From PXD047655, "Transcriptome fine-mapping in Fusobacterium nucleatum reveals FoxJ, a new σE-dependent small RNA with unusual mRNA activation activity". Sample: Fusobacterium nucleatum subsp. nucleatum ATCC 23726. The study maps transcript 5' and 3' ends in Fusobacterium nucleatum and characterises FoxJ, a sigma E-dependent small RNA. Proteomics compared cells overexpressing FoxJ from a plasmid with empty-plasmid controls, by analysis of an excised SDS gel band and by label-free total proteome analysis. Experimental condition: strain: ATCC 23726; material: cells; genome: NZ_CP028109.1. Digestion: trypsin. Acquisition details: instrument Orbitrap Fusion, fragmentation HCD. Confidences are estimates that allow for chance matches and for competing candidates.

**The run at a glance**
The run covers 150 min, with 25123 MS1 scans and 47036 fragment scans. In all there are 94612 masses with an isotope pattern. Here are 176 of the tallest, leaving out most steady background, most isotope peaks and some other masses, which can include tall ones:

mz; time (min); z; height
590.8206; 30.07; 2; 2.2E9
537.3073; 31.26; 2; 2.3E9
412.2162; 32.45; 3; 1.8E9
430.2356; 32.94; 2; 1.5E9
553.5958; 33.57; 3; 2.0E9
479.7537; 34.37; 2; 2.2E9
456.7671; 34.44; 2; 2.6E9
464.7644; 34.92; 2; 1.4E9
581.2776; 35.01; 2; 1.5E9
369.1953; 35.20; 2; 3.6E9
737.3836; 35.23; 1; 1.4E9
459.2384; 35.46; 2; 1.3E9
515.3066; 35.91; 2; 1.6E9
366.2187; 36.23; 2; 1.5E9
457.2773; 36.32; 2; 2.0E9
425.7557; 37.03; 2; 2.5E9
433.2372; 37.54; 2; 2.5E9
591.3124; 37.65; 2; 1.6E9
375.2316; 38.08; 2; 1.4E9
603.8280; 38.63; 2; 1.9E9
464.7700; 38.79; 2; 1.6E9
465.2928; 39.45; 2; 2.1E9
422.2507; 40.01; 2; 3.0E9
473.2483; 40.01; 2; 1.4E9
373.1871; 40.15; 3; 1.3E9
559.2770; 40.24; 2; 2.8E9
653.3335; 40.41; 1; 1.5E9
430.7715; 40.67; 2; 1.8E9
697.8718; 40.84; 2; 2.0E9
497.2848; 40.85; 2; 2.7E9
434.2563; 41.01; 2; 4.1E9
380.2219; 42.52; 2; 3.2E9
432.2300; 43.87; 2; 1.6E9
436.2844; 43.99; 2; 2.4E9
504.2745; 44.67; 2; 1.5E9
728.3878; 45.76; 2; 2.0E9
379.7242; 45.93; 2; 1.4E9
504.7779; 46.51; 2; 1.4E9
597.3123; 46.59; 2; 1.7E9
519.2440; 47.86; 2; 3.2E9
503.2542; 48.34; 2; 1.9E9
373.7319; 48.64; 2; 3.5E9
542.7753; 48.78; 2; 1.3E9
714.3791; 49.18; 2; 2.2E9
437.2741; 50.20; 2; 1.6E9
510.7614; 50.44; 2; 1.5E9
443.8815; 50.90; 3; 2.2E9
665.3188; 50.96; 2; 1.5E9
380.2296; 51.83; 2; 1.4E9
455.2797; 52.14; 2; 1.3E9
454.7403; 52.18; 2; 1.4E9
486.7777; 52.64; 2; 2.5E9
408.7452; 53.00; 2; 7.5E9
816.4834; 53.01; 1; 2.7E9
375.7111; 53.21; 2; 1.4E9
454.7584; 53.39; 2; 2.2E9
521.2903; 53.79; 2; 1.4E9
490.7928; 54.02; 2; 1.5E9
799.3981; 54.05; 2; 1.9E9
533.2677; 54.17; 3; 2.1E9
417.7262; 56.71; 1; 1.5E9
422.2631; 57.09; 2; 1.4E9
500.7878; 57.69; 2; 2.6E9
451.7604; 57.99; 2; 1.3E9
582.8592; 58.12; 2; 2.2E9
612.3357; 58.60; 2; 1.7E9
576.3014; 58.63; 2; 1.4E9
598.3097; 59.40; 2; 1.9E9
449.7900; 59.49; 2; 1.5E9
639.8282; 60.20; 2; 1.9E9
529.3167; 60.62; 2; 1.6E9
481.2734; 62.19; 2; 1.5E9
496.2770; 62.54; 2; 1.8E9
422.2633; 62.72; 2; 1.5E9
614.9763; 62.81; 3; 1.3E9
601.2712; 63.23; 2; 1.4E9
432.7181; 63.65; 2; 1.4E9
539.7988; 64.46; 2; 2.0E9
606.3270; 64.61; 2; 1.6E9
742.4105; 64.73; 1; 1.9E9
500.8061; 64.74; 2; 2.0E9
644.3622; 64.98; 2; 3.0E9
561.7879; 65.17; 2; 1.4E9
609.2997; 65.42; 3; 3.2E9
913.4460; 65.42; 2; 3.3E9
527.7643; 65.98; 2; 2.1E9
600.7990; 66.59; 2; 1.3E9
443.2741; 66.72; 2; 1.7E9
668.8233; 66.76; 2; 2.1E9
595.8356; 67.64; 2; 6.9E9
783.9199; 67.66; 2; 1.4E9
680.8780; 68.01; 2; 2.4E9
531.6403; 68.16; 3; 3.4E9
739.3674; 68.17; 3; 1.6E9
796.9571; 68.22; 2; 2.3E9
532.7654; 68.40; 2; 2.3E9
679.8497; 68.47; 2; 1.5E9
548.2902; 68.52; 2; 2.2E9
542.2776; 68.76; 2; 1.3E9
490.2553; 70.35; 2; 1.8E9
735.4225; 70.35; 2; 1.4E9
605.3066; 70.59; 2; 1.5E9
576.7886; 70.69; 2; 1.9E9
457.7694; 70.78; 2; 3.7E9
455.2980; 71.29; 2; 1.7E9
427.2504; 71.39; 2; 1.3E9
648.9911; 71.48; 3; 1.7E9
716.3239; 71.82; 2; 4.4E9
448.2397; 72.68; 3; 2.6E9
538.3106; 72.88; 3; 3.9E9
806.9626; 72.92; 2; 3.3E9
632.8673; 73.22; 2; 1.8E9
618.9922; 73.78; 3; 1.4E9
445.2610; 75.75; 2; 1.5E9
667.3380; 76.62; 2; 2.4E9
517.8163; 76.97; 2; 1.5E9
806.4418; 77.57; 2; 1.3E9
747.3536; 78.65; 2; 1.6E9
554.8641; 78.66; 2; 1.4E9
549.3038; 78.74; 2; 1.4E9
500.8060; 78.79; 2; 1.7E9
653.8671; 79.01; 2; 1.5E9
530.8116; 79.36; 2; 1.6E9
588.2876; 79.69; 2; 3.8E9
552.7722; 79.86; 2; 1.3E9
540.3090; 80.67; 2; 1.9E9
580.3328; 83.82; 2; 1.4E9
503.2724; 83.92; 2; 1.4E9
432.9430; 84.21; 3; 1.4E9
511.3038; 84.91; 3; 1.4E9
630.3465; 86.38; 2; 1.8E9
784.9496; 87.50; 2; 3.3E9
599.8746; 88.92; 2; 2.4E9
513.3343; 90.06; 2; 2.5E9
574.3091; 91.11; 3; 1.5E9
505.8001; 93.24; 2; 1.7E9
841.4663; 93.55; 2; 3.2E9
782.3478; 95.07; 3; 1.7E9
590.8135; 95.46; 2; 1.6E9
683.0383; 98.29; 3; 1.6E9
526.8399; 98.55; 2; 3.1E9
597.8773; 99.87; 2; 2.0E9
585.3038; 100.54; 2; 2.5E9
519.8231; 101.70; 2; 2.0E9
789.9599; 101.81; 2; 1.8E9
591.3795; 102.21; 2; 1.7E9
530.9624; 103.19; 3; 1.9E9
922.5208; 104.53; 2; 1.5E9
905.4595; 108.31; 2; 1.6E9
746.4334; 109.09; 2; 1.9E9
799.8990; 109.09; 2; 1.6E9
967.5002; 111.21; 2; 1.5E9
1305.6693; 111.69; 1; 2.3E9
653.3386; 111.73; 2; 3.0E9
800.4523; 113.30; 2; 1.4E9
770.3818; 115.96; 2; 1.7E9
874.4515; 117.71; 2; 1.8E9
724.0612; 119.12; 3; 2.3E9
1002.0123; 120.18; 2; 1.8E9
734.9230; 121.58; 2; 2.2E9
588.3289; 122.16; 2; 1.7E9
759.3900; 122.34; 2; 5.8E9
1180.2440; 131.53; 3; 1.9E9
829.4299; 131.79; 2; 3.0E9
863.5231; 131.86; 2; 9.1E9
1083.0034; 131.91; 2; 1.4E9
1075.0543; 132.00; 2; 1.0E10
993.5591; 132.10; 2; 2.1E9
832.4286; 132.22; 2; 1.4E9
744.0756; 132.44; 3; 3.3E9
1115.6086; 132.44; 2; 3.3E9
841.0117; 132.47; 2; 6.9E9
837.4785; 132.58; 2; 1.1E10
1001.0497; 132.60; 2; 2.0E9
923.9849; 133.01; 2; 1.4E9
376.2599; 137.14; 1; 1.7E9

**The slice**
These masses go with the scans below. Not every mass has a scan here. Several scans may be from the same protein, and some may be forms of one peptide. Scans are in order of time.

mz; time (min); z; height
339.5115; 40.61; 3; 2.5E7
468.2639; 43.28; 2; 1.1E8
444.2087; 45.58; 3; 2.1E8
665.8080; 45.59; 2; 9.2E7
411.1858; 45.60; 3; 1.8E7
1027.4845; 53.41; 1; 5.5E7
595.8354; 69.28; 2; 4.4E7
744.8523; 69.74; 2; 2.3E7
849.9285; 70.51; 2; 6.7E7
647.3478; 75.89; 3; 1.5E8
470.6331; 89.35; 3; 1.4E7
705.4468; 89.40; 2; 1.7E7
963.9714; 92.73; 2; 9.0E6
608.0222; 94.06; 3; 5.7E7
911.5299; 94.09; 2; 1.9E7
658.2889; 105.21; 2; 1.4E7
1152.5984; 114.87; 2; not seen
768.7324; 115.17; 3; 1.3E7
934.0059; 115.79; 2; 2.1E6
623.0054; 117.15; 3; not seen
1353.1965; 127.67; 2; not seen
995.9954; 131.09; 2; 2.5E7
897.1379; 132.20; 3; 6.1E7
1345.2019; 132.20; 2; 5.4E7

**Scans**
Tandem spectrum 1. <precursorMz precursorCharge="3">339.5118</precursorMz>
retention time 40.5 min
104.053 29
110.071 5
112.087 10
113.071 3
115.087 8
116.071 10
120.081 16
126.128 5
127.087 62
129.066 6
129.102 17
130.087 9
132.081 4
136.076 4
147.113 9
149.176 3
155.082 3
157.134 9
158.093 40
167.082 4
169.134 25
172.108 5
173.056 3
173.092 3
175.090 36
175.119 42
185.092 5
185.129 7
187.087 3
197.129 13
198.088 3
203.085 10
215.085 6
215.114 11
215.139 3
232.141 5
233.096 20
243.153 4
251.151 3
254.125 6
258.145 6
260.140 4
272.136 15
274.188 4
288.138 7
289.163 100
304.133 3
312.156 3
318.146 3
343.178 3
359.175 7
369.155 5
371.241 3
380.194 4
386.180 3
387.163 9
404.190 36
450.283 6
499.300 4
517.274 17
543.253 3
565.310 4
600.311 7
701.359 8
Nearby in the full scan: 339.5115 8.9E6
Peak annotations: none
Peptide call: none found

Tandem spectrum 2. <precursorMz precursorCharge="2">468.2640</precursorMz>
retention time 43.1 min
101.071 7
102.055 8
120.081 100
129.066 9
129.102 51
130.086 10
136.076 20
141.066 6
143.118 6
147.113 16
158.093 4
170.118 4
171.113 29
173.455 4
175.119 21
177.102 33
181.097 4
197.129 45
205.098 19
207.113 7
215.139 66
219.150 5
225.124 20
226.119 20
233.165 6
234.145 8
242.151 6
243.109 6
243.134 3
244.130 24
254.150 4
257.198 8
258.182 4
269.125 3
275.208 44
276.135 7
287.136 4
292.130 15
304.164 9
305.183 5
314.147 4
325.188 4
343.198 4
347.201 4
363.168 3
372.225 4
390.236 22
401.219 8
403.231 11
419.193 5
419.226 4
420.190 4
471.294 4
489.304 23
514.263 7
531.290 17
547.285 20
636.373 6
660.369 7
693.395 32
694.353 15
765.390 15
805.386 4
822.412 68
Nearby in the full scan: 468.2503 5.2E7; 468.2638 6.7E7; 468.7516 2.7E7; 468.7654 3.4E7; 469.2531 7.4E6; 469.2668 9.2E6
Peak annotations:
147.113  y1 +K
275.208  y2 +K
390.236  y3 +D
489.304  y4 +V
636.373  y5 +F
693.395  y6 +G
347.201  y6(2+)
243.134  b2 +EL
129.102  y1-18
130.086  y1-17
257.198  y2-18
258.182  y2-17
372.225  y3-18
471.294  y4-18
225.124  b2-18
102.055  a1
215.139  a2
343.198  internal VDK
419.193  internal GFVD
120.081  imm F
Peptide call: ELGFVDKK
Confidence in the match: very high, 99%
Source protein: ABC transporter, ATP-binding protein (oppF4, D5RBU9)
Further peaks fit a co-eluting peptide: IGAYQVER, charge 2, m/z 468.25; its peaks: b2 171.113, y1 175.119, b3 242.151, y2 304.164, y3 403.231, y4 531.290, y5 694.353, y6 765.390, y7 822.412

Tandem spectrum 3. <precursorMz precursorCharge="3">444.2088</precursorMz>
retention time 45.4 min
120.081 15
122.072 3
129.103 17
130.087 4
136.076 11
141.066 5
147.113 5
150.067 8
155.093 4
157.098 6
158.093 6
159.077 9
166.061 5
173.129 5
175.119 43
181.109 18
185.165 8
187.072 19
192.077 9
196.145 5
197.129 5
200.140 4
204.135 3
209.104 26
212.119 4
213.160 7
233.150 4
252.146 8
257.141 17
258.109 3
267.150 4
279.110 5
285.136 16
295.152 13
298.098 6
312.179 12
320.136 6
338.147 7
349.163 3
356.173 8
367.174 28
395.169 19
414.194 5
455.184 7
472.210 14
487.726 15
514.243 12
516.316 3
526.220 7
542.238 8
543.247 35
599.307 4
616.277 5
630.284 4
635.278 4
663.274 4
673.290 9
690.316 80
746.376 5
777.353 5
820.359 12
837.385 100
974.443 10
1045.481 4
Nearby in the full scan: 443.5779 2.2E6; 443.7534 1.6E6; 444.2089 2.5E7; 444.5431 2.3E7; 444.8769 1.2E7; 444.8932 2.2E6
Peak annotations:
175.119  y1 +R
312.179  y2 +H
472.210  y3 +C[Carbamidomethyl]
543.247  y4 +A
690.316  y5 +F
837.385  y6 +F
974.443  y7 +H
487.726  y7(2+)
1045.481  y8 +A
349.163  y8(3+)
616.277  y10(2+) +GE
157.098  b2 +VG
158.093  y1-17
295.152  y2-17
455.184  y3-17
526.220  y4-17
673.290  y5-17
820.359  y6-17
129.103  a2
159.077  internal GE-28
181.109  internal AH-28
187.072  internal GE
209.104  internal AH
257.141  internal HF-28
258.109  internal GEA
285.136  internal HF
298.098  internal C[Carbamidomethyl]H
320.136  internal EAH-18
338.147  internal EAH
356.173  internal AHF
395.169  internal GEAH
120.081  imm F
Peptide call: VGEAHFFAC[Carbamidomethyl]HR
Confidence in the match: very high, 99%
Source protein: ABC transporter, ATP-binding protein (oppF4, D5RBU9)

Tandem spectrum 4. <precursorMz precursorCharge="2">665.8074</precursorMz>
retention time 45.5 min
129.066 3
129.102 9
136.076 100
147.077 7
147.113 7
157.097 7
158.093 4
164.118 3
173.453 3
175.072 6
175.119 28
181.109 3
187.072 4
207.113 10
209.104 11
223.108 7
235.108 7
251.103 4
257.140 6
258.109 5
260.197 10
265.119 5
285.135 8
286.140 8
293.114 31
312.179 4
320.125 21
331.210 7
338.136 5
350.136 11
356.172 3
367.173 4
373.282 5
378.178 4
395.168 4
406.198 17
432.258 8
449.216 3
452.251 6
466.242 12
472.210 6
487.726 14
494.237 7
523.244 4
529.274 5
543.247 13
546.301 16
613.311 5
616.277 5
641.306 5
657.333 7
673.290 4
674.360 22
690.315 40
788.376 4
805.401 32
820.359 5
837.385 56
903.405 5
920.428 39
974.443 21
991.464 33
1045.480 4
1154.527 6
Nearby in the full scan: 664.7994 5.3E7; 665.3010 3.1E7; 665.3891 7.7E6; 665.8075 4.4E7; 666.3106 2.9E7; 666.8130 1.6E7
Same neutral mass as scan 3, in a different charge state and at about the same time. Shared peaks include that scan's y3, y4, y5, y6, y7, y7(2+), y8 and y10(2+).
Peak annotations:
175.119  y1 +R
312.179  y2 +H
472.210  y3 +C[Carbamidomethyl]
543.247  y4 +A
690.315  y5 +F
837.385  y6 +F
974.443  y7 +H
487.726  y7(2+)
1045.480  y8 +A
523.244  y8(2+)
616.277  y10(2+) +GE
157.097  b2 +VG
286.140  b3 +E
494.237  b5 +AH
641.306  b6 +F
788.376  b7 +F
158.093  y1-17
673.290  y5-17
820.359  y6-17
129.102  a2
466.242  a5
613.311  a6
258.109  internal GEA
356.172  internal AHF
395.168  internal GEAH
Peptide call: VGEAHFFAC[Carbamidomethyl]HR
Confidence in the match: very high, 99%
Source protein: ABC transporter, ATP-binding protein (oppF4, D5RBU9)
Further peaks fit a co-eluting peptide: SSYADMQNTGVR, charge 2, m/z 664.80; its peaks: b2 175.072, y3 331.210, b3 338.136, y4 432.258, y5 546.301, y6 674.360, y7 805.401, y8 920.428, y9 991.464, y10 1154.527

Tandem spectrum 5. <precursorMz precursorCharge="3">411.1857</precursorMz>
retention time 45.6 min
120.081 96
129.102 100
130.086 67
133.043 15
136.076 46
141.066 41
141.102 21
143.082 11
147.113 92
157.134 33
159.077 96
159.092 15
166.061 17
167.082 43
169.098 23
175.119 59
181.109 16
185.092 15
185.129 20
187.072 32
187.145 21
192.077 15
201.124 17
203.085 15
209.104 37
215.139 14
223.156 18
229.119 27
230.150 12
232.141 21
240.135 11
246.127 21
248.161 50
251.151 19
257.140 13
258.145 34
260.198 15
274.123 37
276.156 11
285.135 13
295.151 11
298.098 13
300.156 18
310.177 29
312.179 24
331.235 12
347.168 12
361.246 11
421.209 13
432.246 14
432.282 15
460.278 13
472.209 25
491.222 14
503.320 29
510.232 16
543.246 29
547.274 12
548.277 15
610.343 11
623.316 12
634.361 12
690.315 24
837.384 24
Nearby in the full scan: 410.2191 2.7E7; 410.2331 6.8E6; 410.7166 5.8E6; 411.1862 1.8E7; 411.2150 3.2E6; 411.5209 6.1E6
Relative to scan 4, the neutral mass is about 99.06 Da lighter. Shared peaks include scan 4's y1, y2, y3, y4, y5 and y6. Moved by the same mass: scan 4's b3 to 187.072 (b2 here).
Peak annotations:
175.119  y1 +R
312.179  y2 +H
472.209  y3 +C[Carbamidomethyl]
543.246  y4 +A
690.315  y5 +F
837.384  y6 +F
187.072  b2 +GE
295.151  y2-17
159.077  a2
120.081  imm F
133.043  imm C(cam)
Peptide call: GEAHFFAC[Carbamidomethyl]HR
Confidence in the match: very high, 99%
Source protein: ABC transporter, ATP-binding protein (oppF4, D5RBU9)

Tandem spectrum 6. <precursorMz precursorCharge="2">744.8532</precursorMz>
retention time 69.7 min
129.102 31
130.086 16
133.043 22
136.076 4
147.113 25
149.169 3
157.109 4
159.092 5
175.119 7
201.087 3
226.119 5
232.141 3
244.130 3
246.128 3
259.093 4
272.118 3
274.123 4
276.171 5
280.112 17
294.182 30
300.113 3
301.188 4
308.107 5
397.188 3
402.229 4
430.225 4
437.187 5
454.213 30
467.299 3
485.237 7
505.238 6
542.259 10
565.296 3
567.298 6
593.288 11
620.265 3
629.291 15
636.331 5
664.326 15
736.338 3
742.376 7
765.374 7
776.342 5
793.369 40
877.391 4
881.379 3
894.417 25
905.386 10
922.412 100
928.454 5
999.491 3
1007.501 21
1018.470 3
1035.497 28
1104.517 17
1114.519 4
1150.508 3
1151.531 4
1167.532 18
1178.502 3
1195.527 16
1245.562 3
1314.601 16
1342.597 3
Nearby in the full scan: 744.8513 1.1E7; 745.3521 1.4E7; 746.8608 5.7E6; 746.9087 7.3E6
Peak annotations:
147.113  y1 +K
294.182  y2 +F
454.213  y3 +C[Carbamidomethyl]
567.298  y4 +I
430.225  b3 +RC[Carbamidomethyl]I
593.288  b4 +Y
664.326  b5 +A
793.369  b6 +E
397.188  b6(2+)
922.412  b7 +E
1035.497  b8 +I
1195.527  b9 +C[Carbamidomethyl]
1342.597  b10 +F
129.102  y1-18
130.086  y1-17
276.171  y2-18
437.187  y3-17
1314.601  y10-18
300.113  b2-17
776.342  b6-17
905.386  b7-17
1018.470  b8-17
1178.502  b9-17
402.229  a3
565.296  a4
636.331  a5
765.374  a6
894.417  a7
1007.501  a8
1167.532  a9
736.338  parent-17(2+)
201.087  internal AE
246.128  internal C[Carbamidomethyl]I-28
259.093  internal EE
274.123  internal C[Carbamidomethyl]I
280.112  internal C[Carbamidomethyl]F-28
308.107  internal C[Carbamidomethyl]F
133.043  imm C(cam)
136.076  imm Y
Peptide call: RC[Carbamidomethyl]IYAEEIC[Carbamidomethyl]FK
Confidence in the match: very high, 99%
Source protein: ABC transporter, ATP-binding protein (oppF4, D5RBU9)

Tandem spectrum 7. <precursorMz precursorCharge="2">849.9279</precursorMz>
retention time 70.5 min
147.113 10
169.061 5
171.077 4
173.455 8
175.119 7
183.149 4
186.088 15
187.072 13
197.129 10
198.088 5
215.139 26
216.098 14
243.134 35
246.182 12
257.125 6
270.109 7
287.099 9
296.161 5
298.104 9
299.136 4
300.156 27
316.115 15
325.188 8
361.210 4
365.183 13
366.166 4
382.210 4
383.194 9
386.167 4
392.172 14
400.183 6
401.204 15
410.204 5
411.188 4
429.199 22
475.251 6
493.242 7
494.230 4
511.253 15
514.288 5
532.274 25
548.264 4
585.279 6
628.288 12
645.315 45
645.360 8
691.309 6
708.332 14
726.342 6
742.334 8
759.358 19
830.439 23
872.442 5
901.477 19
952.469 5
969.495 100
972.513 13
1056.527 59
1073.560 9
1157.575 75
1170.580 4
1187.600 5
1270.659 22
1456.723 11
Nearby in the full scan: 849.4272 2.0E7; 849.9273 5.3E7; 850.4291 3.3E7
Peak annotations:
175.119  y1 +R
392.172  y3 +GC[Carbamidomethyl]
548.264  y5 +GV
645.315  y6 +P
759.358  y7 +N
872.442  y8 +I
969.495  y9 +P
1056.527  y10 +S
1157.575  y11 +T
1270.659  y12 +I
1456.723  y14 +GE
243.134  b2 +LE
300.156  b3 +G
429.199  b4 +E
628.288  y6-17
742.334  y7-17
952.469  y9-17
411.188  b4-18
215.139  a2
401.204  a4
169.061  internal EG-18
187.072  internal EG
298.104  internal EGE-18
316.115  internal EGE
325.188  internal PIN
382.210  internal INPG
Peptide call: LEGEITSPINPGVGC[Carbamidomethyl]R
Confidence in the match: very high, 99%
Source protein: ABC transporter, ATP-binding protein (oppF4, D5RBU9)

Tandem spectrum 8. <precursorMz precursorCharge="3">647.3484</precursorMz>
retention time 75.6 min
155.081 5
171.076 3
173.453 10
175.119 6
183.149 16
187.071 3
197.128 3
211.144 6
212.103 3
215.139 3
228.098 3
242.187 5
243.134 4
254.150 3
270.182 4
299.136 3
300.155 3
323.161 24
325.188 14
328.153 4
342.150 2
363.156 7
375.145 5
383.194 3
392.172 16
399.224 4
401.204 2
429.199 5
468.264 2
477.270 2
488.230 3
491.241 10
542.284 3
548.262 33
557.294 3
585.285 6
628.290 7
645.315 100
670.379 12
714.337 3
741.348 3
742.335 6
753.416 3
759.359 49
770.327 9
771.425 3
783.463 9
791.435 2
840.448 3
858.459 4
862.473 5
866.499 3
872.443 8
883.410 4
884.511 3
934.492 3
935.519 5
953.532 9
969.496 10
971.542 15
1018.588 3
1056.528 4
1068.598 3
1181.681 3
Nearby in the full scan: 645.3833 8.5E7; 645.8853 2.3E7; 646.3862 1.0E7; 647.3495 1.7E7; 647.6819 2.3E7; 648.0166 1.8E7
Compared with scan 7, the neutral mass is about 241.18 Da heavier. Shared peaks include scan 7's y1, y3, y5, y6, y7, y8, y9 and y10. Shifted by that mass: that scan's b4 to 670.379 (b6 here).
Peak annotations:
175.119  y1 +R
392.172  y3 +GC[Carbamidomethyl]
491.241  y4 +V
548.262  y5 +G
645.315  y6 +P
323.161  y6(2+)
759.359  y7 +N
872.443  y8 +I
969.496  y9 +P
1056.528  y10 +S
242.187  b2 +IK
670.379  b6
783.463  b7 +I
884.511  b8 +T
971.542  b9 +S
1068.598  b10 +P
1181.681  b11 +I
375.145  y3-17
628.290  y6-17
742.335  y7-17
866.499  b8-18
953.532  b9-18
477.270  b9-18(2+)
155.081  internal PG
183.149  internal PI-28
187.071  internal EG
197.128  internal IT-18
211.144  internal PI
212.103  internal NP
215.139  internal IT
243.134  internal LE
254.150  internal PGV
300.155  internal LEG
325.188  internal PIN
399.224  internal ITSP
401.204  internal GEIT
429.199  internal LEGE
Peptide call: IKLEGEITSPINPGVGC[Carbamidomethyl]R
Confidence in the match: very high, 99%
Source protein: ABC transporter, ATP-binding protein (oppF4, D5RBU9)

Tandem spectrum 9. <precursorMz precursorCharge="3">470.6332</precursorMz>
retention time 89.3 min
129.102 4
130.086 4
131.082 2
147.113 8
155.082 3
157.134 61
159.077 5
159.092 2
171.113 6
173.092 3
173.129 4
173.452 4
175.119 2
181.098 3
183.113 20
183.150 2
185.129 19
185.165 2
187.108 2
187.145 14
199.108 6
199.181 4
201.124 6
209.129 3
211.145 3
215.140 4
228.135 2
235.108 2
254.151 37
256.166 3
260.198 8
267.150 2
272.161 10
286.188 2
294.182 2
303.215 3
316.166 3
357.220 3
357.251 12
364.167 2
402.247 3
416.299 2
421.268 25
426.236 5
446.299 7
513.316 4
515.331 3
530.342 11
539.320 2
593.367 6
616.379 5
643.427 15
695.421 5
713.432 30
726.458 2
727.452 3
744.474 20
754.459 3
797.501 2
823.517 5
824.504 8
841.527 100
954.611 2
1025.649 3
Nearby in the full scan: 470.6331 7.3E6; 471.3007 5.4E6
Peak annotations:
147.113  y1 +K
303.215  y2 +R
416.299  y3 +I
530.342  y4 +N
643.427  y5 +I
744.474  y6 +T
841.527  y7 +P
421.268  y7(2+)
954.611  y8 +I
1025.649  y9 +A
185.129  b2 +AL
129.102  y1-18
130.086  y1-17
286.188  y2-17
513.316  y4-17
726.458  y6-18
727.452  y6-17
823.517  y7-18
824.504  y7-17
157.134  a2
131.082  internal SA-28
159.077  internal SA
171.113  internal PT-28
173.129  internal LS-28
181.098  internal PT-18
183.113  internal LS-18
183.150  internal IP-28
187.145  internal TI-28
199.108  internal PT
201.124  internal LS
211.145  internal IP
215.140  internal TI
228.135  internal IN
254.151  internal LSA-18
272.161  internal LSA
426.236  internal PTIN
539.320  internal PTINI
695.421  internal PTINIR
Peptide call: ALLSAIPTINIRK
Confidence in the match: very high, 98%
Source protein: ABC transporter, ATP-binding protein (oppF4, D5RBU9)

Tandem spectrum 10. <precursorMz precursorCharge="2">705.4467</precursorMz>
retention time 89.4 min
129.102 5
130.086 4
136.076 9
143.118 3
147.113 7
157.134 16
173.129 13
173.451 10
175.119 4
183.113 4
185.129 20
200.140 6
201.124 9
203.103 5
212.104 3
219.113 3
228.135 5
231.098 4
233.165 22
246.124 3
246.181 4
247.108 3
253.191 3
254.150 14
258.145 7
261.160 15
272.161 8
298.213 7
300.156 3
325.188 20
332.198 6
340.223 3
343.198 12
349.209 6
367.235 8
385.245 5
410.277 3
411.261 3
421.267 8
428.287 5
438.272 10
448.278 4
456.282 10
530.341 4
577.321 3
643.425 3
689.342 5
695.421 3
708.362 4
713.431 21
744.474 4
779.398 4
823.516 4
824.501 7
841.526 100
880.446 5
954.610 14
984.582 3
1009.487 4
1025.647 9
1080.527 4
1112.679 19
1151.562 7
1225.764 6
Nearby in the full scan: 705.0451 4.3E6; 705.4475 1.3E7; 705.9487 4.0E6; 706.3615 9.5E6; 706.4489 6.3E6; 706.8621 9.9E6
The same neutral mass as scan 9, in a different charge state and at about the same time. The peaks in common include that scan's y1, y4, y5, y6, y7, y7(2+), y8 and y9.
Peak annotations:
147.113  y1 +K
530.341  y4 +NIR
643.425  y5 +I
744.474  y6 +T
841.526  y7 +P
421.267  y7(2+)
954.610  y8 +I
1025.647  y9 +A
1112.679  y10 +S
1225.764  y11 +L
185.129  b2 +AL
298.213  b3 +L
385.245  b4 +S
456.282  b5 +A
129.102  y1-18
130.086  y1-17
823.516  y7-18
824.501  y7-17
367.235  b4-18
438.272  b5-18
157.134  a2
428.287  a5
173.129  internal LS-28
183.113  internal LS-18
200.140  internal IN-28
201.124  internal LS
228.135  internal IN
254.150  internal LSA-18
272.161  internal LSA
695.421  internal PTINIR
Peptide call: ALLSAIPTINIRK
Confidence in the match: very high, 99%
Source protein: ABC transporter, ATP-binding protein (oppF4, D5RBU9)
Further peaks fit a co-eluting peptide: LFAAETAMEVTTK, charge 2, m/z 706.36; its peaks: b2 261.160, b3 332.198, y3 349.209, y4 448.278, y5 577.321, y6 708.362, y7 779.398, y8 880.446, y9 1009.487, y10 1080.527, y11 1151.562

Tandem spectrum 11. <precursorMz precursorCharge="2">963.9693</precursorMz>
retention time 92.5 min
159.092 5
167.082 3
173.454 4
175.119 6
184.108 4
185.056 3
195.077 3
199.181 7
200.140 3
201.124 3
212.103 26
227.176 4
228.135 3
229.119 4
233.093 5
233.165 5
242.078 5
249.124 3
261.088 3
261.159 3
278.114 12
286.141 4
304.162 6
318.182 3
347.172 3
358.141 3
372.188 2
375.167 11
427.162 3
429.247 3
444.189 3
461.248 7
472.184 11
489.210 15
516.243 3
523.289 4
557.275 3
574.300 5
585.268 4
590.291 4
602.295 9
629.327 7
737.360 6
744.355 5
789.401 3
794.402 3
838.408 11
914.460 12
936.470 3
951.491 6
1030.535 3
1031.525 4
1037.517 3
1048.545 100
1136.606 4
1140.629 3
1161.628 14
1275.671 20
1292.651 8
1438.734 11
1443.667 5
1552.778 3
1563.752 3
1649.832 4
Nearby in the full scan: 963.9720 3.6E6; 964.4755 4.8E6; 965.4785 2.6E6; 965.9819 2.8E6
Peak annotations:
175.119  y1 +R
461.248  y4 +QAS
590.291  y5 +E
737.360  y6 +F
838.408  y7 +T
951.491  y8 +I
1048.545  y9 +P
1161.628  y10 +L
1275.671  y11 +N
1438.734  y12 +Y
1552.778  y13 +N
1649.832  y14 +P
278.114  b2 +YN
375.167  b3 +P
489.210  b4 +N
1030.535  y9-18
1031.525  y9-17
261.088  b2-17
358.141  b3-17
472.184  b4-17
347.172  a3
184.108  internal NP-28
200.140  internal NL-28
212.103  internal NP
228.135  internal NL
249.124  internal TF
602.295  internal PNYNL
Peptide call: YNPNYNLPITFEQASR
Confidence in the match: very high, 99%
Source protein: Peptidase propeptide and YPEB domain protein (HMPREF0397_0227, D5RAJ2)

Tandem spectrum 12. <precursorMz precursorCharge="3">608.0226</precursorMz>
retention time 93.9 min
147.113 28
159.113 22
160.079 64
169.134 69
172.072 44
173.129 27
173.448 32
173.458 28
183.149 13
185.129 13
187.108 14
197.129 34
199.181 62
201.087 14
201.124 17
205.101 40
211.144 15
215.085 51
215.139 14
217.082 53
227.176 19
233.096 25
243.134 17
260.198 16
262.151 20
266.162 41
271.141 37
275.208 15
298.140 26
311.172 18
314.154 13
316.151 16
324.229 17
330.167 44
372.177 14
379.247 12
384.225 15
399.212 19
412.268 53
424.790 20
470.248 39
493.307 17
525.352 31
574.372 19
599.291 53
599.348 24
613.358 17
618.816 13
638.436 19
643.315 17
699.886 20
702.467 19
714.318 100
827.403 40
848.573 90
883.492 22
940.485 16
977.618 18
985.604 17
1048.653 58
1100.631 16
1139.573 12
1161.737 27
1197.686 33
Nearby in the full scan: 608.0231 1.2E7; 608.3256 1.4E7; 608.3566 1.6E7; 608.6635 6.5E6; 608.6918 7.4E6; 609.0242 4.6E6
Peak annotations:
147.113  y1 +K
275.208  y2 +K
412.268  y3 +H
525.352  y4 +I
638.436  y5 +I
848.573  y7 +PL
424.790  y7(2+)
977.618  y8 +E
1048.653  y9 +A
1161.737  y10 +I
233.096  b2 +MT
215.085  b2-18
314.154  b3-18
643.315  b6-18
205.101  a2
298.140  internal AEP
316.151  internal VSE
324.229  internal PLI
330.167  internal SEI
379.247  internal IHK
574.372  internal PLIIH
702.467  internal PLIIHK
Peptide call: MTVSEIIAEPLIIHKK
Confidence in the match: very high, 99%
Source protein: ABC transporter, ATP-binding protein (oppF4, D5RBU9)
Further peaks fit a co-eluting peptide: GNVIKLEELLDEAHSR, charge 3, m/z 608.33; its peaks: b2 172.072, y2 262.151, b3 271.141, b4 384.225, y3 399.212, y4 470.248, y5 599.291, y6 714.318, y7 827.403, b8 883.492, y8 940.485

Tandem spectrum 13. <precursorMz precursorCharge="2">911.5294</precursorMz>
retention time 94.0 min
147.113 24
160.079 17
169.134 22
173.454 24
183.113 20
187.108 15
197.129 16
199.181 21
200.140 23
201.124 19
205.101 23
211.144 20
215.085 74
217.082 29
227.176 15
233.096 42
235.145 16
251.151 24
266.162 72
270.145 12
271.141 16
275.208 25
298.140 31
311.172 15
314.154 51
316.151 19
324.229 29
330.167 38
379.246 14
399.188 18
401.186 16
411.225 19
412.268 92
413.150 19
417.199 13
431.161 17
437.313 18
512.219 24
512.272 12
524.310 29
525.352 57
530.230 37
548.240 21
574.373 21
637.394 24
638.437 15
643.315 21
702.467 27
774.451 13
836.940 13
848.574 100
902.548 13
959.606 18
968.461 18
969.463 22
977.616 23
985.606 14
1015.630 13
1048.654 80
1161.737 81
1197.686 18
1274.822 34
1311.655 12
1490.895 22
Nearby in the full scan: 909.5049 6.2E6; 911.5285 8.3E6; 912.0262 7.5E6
Same neutral mass as scan 12, in a different charge state and at about the same time. Shared peaks include scan 12's y2, y3, y4, y5, y7, y8, y9 and y10.
Peak annotations:
147.113  y1 +K
275.208  y2 +K
412.268  y3 +H
525.352  y4 +I
638.437  y5 +I
848.574  y7 +PL
977.616  y8 +E
1048.654  y9 +A
1161.737  y10 +I
1274.822  y11 +I
1490.895  y13 +SE
233.096  b2 +MT
548.240  b5 +VSE
959.606  y8-18
215.085  b2-18
314.154  b3-18
401.186  b4-18
530.230  b5-18
643.315  b6-18
205.101  a2
183.113  internal TV-18
187.108  internal VS
199.181  internal II-28
201.124  internal TV
211.144  internal PL
217.082  internal SE
227.176  internal II
251.151  internal IH
266.162  internal HK
298.140  internal AEP
316.151  internal VSE
324.229  internal PLI
330.167  internal SEI
379.246  internal IHK
411.225  internal IAEP
417.199  internal TVSE
437.313  internal PLII
574.373  internal PLIIH
702.467  internal PLIIHK
Peptide call: MTVSEIIAEPLIIHKK
Confidence in the match: very high, 99%
Source protein: ABC transporter, ATP-binding protein (oppF4, D5RBU9)

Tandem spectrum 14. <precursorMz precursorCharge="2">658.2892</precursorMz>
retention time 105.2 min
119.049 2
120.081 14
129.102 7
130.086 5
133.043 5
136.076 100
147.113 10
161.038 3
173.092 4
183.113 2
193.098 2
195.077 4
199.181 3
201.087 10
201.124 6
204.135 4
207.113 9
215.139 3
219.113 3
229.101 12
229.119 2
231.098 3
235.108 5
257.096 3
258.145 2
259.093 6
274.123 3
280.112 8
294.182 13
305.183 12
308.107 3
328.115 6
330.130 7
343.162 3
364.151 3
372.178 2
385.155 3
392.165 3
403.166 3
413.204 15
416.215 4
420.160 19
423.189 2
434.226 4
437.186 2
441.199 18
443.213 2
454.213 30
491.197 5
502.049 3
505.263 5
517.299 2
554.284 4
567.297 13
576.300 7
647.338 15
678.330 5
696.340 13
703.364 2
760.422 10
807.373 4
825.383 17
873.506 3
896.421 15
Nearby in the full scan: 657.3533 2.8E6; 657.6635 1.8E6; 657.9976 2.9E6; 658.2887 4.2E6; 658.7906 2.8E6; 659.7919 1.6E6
Relative to scan 6, this peptide measures about 173.13 Da lighter. Shared peaks include scan 6's y1, y2, y3 and y4. Moved by the same mass: scan 6's b3 to 257.096 (b2 here), b4 to 420.160 (b3 here), b5 to 491.197 (b4 here).
Peak annotations:
147.113  y1 +K
294.182  y2 +F
454.213  y3 +C[Carbamidomethyl]
567.297  y4 +I
696.340  y5 +E
825.383  y6 +E
896.421  y7 +A
257.096  b2 +C[Pyro-carbamidomethyl]I
420.160  b3 +Y
491.197  b4 +A
129.102  y1-18
130.086  y1-17
437.186  y3-17
678.330  y5-18
807.373  y6-18
229.101  a2
392.165  a3
173.092  internal AE-28
201.087  internal AE
207.113  internal YA-28
231.098  internal EE-28
235.108  internal YA
259.093  internal EE
274.123  internal IC[Carbamidomethyl]
280.112  internal C[Carbamidomethyl]F-28
308.107  internal C[Carbamidomethyl]F
330.130  internal AEE
364.151  internal YAE
372.178  internal EEI
385.155  internal EIC[Carbamidomethyl]-18
403.166  internal EIC[Carbamidomethyl]
443.213  internal AEEI
120.081  imm F
133.043  imm C(cam)
136.076  imm Y
Peptide call: C[Pyro-carbamidomethyl]IYAEEIC[Carbamidomethyl]FK
Confidence in the match: moderate, 75%
Runners-up: other (very low, 25%)
Source protein: ABC transporter, ATP-binding protein (oppF4, D5RBU9), if the peptide is right

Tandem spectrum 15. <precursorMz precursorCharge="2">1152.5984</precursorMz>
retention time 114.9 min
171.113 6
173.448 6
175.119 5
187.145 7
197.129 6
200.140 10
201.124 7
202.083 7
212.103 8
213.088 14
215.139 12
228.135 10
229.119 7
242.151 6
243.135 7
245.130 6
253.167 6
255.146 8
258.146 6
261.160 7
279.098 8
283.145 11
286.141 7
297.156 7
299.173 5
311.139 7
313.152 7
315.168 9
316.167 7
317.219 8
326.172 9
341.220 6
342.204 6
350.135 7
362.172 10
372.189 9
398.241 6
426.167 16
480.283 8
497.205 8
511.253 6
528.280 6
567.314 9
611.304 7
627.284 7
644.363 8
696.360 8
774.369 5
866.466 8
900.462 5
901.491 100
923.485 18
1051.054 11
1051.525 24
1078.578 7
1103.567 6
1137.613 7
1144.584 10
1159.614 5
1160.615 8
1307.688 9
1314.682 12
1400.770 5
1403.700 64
Peak annotations:
175.119  y1 +R
901.491  y8
1144.584  y10 +QD
528.280  b4
900.462  b7 +MQI
1160.615  b9 +IF
1403.700  b11 +QD
255.146  y2-17
253.167  b2-17
511.253  b4-17
297.156  internal SLN-18
315.168  internal SLN
316.167  internal PFA
Peptide call: IREEMQIIFQDPFASLNPR
Confidence in the match: low, 45%
Runners-up: LREEMQIIFQDPFASLNPR (low, 45%)
Source protein: ABC transporter, ATP-binding protein (oppF4, D5RBU9)

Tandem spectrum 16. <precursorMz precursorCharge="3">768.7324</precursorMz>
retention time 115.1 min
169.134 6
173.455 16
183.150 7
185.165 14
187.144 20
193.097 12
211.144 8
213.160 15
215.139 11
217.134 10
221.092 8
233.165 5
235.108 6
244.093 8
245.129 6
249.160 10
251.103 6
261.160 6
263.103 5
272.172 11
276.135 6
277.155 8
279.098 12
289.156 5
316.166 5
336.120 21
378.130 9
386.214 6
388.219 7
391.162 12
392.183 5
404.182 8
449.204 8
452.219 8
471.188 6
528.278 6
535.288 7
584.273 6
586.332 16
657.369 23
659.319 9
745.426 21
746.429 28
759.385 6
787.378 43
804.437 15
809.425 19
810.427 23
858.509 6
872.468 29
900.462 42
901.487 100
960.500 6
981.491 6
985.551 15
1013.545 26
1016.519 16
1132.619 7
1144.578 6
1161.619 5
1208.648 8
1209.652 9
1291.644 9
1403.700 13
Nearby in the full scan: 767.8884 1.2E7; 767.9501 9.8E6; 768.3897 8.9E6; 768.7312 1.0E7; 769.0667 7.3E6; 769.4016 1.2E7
Peak annotations:
272.172  y2 +PR
386.214  y3 +N
586.332  y5 +SL
657.369  y6 +A
804.437  y7 +F
901.487  y8 +P
1016.519  y9 +D
1144.578  y10 +Q
1291.644  y11 +F
528.278  b4
659.319  b5 +M
787.378  b6 +Q
900.462  b7 +I
1013.545  b8 +I
1403.700  b11 +FQD
759.385  a6
872.468  a7
985.551  a8
217.134  internal PF-28
233.165  internal IF-28
244.093  internal QD
245.129  internal PF
261.160  internal IF
276.135  internal FQ
316.166  internal PFA
391.162  internal FQD
Peptide call: IREEMQIIFQDPFASLNPR
Confidence in the match: low, 50%
Runners-up: LREEMQIIFQDPFASLNPR (low, 50%)
Source protein: ABC transporter, ATP-binding protein (oppF4, D5RBU9)

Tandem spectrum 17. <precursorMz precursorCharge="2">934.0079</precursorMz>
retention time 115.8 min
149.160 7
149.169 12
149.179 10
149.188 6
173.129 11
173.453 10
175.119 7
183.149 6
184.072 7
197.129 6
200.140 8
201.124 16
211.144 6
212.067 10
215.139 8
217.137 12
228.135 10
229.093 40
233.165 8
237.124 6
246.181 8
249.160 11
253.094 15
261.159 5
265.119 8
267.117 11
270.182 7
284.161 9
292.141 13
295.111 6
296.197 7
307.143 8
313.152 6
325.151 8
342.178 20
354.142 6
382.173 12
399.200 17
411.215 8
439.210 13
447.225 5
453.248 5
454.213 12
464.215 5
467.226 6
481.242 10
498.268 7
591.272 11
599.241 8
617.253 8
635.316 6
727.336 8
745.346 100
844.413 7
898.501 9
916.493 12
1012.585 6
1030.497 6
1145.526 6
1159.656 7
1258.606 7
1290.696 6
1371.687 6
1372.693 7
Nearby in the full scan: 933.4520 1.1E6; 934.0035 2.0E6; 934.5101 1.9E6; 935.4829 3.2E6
Peak annotations:
246.181  y2 +VK
898.501  y8
201.124  b2 +LS
296.197  b3-18
173.129  a2
Peptide call: LSLTYMFITHDLSVVK
Confidence in the match: low, 60%
Runners-up: other (low, 40%)
Source protein: ABC transporter, ATP-binding protein (oppF4, D5RBU9), if the peptide is right
Further peaks fit a co-eluting peptide: NNLGVILDWVPGHFC[Carbamidomethyl]K, charge 2, m/z 934.98; its peaks: b2 229.093, y2 307.143, b3 342.178, b4 399.200, y3 454.213, b5 498.268, y4 591.272, y6 745.346, y7 844.413, y8 1030.497, y9 1145.526, y10 1258.606, y11 1371.687

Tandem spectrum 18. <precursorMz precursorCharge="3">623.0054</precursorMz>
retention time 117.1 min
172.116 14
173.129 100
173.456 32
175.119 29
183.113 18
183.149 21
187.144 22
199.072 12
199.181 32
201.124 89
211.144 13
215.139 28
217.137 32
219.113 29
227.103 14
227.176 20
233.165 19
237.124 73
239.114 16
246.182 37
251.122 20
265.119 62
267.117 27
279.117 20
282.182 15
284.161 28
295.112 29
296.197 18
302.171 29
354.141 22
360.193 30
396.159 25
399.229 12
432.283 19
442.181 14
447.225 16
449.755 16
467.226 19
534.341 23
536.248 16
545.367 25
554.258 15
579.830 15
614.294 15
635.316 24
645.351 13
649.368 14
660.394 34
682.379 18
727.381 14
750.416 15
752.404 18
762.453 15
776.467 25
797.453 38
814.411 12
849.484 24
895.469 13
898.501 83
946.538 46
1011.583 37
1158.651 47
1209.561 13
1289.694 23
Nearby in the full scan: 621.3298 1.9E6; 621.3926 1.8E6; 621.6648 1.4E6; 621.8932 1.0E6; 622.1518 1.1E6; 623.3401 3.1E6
Peak annotations:
246.182  y2 +VK
173.129  y3(2+) +V
432.283  y4 +S
545.367  y5 +L
660.394  y6 +D
797.453  y7 +H
399.229  y7(2+)
898.501  y8 +T
449.755  y8(2+)
1011.583  y9 +I
1158.651  y10 +F
579.830  y10(2+)
1289.694  y11 +M
645.351  y11(2+)
201.124  b2 +LS
183.113  b2-18
296.197  b3-18
284.161  internal SLT-18
302.171  internal SLT
354.141  internal THD
396.159  internal TYM
442.181  internal YMF
467.226  internal ITHD
Peptide call: LSLTYMFITHDLSVVK
Confidence in the match: very high, 99%
Source protein: ABC transporter, ATP-binding protein (oppF4, D5RBU9)

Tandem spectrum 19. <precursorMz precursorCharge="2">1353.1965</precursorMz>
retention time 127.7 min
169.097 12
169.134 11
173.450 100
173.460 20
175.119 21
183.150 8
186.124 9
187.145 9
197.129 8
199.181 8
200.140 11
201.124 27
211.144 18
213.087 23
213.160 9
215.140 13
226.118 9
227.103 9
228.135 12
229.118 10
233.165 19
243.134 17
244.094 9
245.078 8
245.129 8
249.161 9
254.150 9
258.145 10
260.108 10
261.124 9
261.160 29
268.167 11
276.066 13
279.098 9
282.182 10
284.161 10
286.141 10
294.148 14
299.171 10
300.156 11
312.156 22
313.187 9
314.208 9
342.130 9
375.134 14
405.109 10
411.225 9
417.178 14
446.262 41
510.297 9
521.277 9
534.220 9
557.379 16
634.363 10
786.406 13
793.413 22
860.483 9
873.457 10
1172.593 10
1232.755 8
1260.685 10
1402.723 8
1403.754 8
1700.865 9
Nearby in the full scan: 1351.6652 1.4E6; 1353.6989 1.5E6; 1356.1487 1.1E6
Peak annotations:
294.148  y2 +M[Oxidation]K
521.277  y4 +NL
634.363  y5 +L
1260.685  y11
261.160  b2 +FI
233.165  a2
Peptide call: FIVC[Carbamidomethyl]DEPVSALDVSIQAQVLNLM[Oxidation]K
Confidence in the match: low, 60%
Runners-up: other (low, 40%)
Source protein: ABC transporter, ATP-binding protein (oppF4, D5RBU9), if the peptide is right

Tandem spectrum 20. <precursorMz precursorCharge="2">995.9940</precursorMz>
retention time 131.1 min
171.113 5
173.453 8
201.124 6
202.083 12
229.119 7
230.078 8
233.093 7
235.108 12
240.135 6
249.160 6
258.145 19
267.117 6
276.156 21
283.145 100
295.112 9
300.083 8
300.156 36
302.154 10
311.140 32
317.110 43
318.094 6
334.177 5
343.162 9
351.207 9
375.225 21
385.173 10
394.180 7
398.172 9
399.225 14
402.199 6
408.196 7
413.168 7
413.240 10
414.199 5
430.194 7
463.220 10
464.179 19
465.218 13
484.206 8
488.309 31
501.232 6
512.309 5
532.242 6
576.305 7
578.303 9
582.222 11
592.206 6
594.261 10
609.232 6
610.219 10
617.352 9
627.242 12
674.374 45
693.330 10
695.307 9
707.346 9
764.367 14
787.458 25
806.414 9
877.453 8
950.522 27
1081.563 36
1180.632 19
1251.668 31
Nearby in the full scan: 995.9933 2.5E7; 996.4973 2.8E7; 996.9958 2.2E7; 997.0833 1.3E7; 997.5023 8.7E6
Peak annotations:
276.156  y2 +EK
375.225  y3 +V
488.309  y4 +L
617.352  y5 +E
674.374  y6 +G
787.458  y7 +L
950.522  y8 +Y
1081.563  y9 +M
1180.632  y10 +V
1251.668  y11 +A
311.140  b2 +YF
398.172  b3 +S
627.242  b5 +ND
258.145  y2-18
609.232  b5-18
610.219  b5-17
283.145  a2
171.113  internal AV
201.124  internal DI-28
202.083  internal SN
229.119  internal DI
230.078  internal ND
235.108  internal FS
267.117  internal MY-28
295.112  internal MY
300.156  internal DIA
302.154  internal AVM
317.110  internal SND
334.177  internal YLG
343.162  internal NDI
394.180  internal VMY
399.225  internal DIAV
408.196  internal MYL
413.240  internal LGEL
414.199  internal NDIA
430.194  internal SNDI
463.220  internal YLGE
464.179  internal FSND
465.218  internal AVMY
Peptide call: YFSNDIAVMYLGELVEK
Confidence in the match: very high, 99%
Source protein: ABC transporter, ATP-binding protein (oppF4, D5RBU9)

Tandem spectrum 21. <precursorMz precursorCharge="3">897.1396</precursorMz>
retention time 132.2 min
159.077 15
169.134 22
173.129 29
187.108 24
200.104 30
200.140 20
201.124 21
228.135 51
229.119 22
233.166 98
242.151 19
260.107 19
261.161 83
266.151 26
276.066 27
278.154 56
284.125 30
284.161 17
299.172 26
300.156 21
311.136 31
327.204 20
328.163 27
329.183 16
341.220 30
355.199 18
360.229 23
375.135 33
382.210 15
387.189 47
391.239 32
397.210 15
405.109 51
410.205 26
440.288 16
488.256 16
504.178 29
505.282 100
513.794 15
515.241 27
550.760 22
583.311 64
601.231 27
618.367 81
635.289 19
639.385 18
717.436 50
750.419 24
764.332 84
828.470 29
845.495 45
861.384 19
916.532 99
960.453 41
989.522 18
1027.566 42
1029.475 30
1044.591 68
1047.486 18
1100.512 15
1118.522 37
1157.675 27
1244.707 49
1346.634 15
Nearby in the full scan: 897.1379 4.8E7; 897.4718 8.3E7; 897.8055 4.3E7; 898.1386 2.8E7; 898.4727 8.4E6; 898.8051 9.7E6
Peak annotations:
278.154  y2 +MK
391.239  y3 +L
505.282  y4 +N
618.367  y5 +L
717.436  y6 +V
845.495  y7 +Q
916.532  y8 +A
1044.591  y9 +Q
1157.675  y10 +I
1244.707  y11 +S
261.161  b2 +FI
360.229  b3 +V
635.289  b5 +C[Carbamidomethyl]D
764.332  b6 +E
861.384  b7 +P
960.453  b8 +V
1047.486  b9 +S
1118.522  b10 +A
1346.634  b12 +LD
488.256  y4-17
828.470  y7-17
1027.566  y9-17
1029.475  b9-18
1100.512  b10-18
233.166  a2
159.077  internal SA
173.129  internal SI-28
187.108  internal VS
200.104  internal QA
200.140  internal QV-28
201.124  internal SI
228.135  internal QV
229.119  internal LD
242.151  internal IQ
260.107  internal VC[Carbamidomethyl]
266.151  internal PVS-18
276.066  internal C[Carbamidomethyl]D
284.161  internal PVS
299.172  internal AQV
300.156  internal ALD
327.204  internal VLN
328.163  internal QAQ
329.183  internal SIQ
341.220  internal QVL
355.199  internal PVSA
375.135  internal VC[Carbamidomethyl]D
387.189  internal SALD
405.109  internal C[Carbamidomethyl]DE
440.288  internal VLNL
504.178  internal VC[Carbamidomethyl]DE
583.311  internal PVSALD
Peptide call: FIVC[Carbamidomethyl]DEPVSALDVSIQAQVLNLMK
Confidence in the match: very high, 99%
Source protein: ABC transporter, ATP-binding protein (oppF4, D5RBU9)

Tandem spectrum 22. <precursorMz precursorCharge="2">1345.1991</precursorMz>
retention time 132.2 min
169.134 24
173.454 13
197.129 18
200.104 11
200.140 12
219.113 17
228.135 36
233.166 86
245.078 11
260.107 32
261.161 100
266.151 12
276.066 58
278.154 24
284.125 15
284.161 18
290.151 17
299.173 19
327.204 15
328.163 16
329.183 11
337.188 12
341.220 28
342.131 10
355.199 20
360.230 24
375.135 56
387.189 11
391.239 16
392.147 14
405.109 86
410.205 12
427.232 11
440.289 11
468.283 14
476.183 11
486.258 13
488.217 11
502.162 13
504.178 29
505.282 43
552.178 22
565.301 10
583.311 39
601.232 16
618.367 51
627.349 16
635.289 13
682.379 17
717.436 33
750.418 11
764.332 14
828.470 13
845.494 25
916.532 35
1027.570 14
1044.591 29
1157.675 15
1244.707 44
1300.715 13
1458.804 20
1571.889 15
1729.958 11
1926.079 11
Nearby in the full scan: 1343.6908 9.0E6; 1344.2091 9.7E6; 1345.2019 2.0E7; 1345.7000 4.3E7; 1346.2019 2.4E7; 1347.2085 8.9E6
Same neutral mass as scan 21, in a different charge state and at about the same time. The peaks in common include scan 21's y4, y5, y6, y7, y8, y9, y10 and y11.
Peak annotations:
278.154  y2 +MK
391.239  y3 +L
505.282  y4 +N
618.367  y5 +L
717.436  y6 +V
845.494  y7 +Q
916.532  y8 +A
1044.591  y9 +Q
1157.675  y10 +I
1244.707  y11 +S
1458.804  y13 +DV
1571.889  y14 +L
1729.958  y16 +SA
1926.079  y18 +PV
261.161  b2 +FI
360.230  b3 +V
635.289  b5 +C[Carbamidomethyl]D
764.332  b6 +E
828.470  y7-17
1027.570  y9-17
233.166  a2
169.134  internal PV-28
197.129  internal PV
200.104  internal QA
200.140  internal QV-28
228.135  internal QV
245.078  internal DE
260.107  internal VC[Carbamidomethyl]
266.151  internal PVS-18
276.066  internal C[Carbamidomethyl]D
284.161  internal PVS
299.173  internal AQV
327.204  internal VLN
328.163  internal QAQ
329.183  internal SIQ
341.220  internal QVL
342.131  internal DEP
355.199  internal PVSA
375.135  internal VC[Carbamidomethyl]D
387.189  internal SALD
405.109  internal C[Carbamidomethyl]DE
427.232  internal QAQV
440.289  internal VLNL
468.283  internal PVSAL
488.217  internal IVC[Carbamidomethyl]D
502.162  internal C[Carbamidomethyl]DEP
504.178  internal VC[Carbamidomethyl]DE
583.311  internal PVSALD
Peptide call: FIVC[Carbamidomethyl]DEPVSALDVSIQAQVLNLMK
Confidence in the match: very high, 99%
Source protein: ABC transporter, ATP-binding protein (oppF4, D5RBU9)

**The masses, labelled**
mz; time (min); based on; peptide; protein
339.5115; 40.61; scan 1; unlabelled; -
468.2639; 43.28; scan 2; ELGFVDKK; oppF4
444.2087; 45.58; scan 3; VGEAHFFAC[Carbamidomethyl]HR; oppF4
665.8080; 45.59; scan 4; VGEAHFFAC[Carbamidomethyl]HR; oppF4
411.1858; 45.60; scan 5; GEAHFFAC[Carbamidomethyl]HR; oppF4
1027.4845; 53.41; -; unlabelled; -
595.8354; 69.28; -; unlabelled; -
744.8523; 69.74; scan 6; RC[Carbamidomethyl]IYAEEIC[Carbamidomethyl]FK; oppF4
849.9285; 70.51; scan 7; LEGEITSPINPGVGC[Carbamidomethyl]R; oppF4
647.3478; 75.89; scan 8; IKLEGEITSPINPGVGC[Carbamidomethyl]R; oppF4
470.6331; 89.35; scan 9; ALLSAIPTINIRK; oppF4
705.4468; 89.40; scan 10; ALLSAIPTINIRK; oppF4
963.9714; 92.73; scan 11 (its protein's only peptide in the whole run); YNPNYNLPITFEQASR; Peptidase propeptide and YPEB domain protein (D5RAJ2) (rests on one peptide)
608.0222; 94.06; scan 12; MTVSEIIAEPLIIHKK; oppF4
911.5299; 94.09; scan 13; MTVSEIIAEPLIIHKK; oppF4
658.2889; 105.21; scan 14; C[Pyro-carbamidomethyl]IYAEEIC[Carbamidomethyl]FK (uncertain); oppF4, if the peptide is right
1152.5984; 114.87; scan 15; IREEMQIIFQDPFASLNPR (I or L uncertain); oppF4
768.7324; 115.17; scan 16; IREEMQIIFQDPFASLNPR (I or L uncertain); oppF4
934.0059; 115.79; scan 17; LSLTYMFITHDLSVVK (uncertain); oppF4, if the peptide is right
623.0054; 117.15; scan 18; LSLTYMFITHDLSVVK; oppF4
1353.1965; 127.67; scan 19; FIVC[Carbamidomethyl]DEPVSALDVSIQAQVLNLM[Oxidation]K (uncertain); oppF4, if the peptide is right
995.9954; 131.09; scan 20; YFSNDIAVMYLGELVEK; oppF4
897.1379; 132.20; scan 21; FIVC[Carbamidomethyl]DEPVSALDVSIQAQVLNLMK; oppF4
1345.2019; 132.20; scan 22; FIVC[Carbamidomethyl]DEPVSALDVSIQAQVLNLMK; oppF4

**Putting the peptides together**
- Scans 2, 3, 4, 5, 6, 7, 8, 9, 10, 12, 13, 15, 16, 18, 20, 21 and 22: 12 peptides of ABC transporter, ATP-binding protein (oppF4, D5RBU9). These scans cover residues 84-118, 170-193, 199-231, 248-260, 265-282, 286-296, 304-314 and 317-324 of its 324 residues. Scans 14, 17 and 19 may belong here too.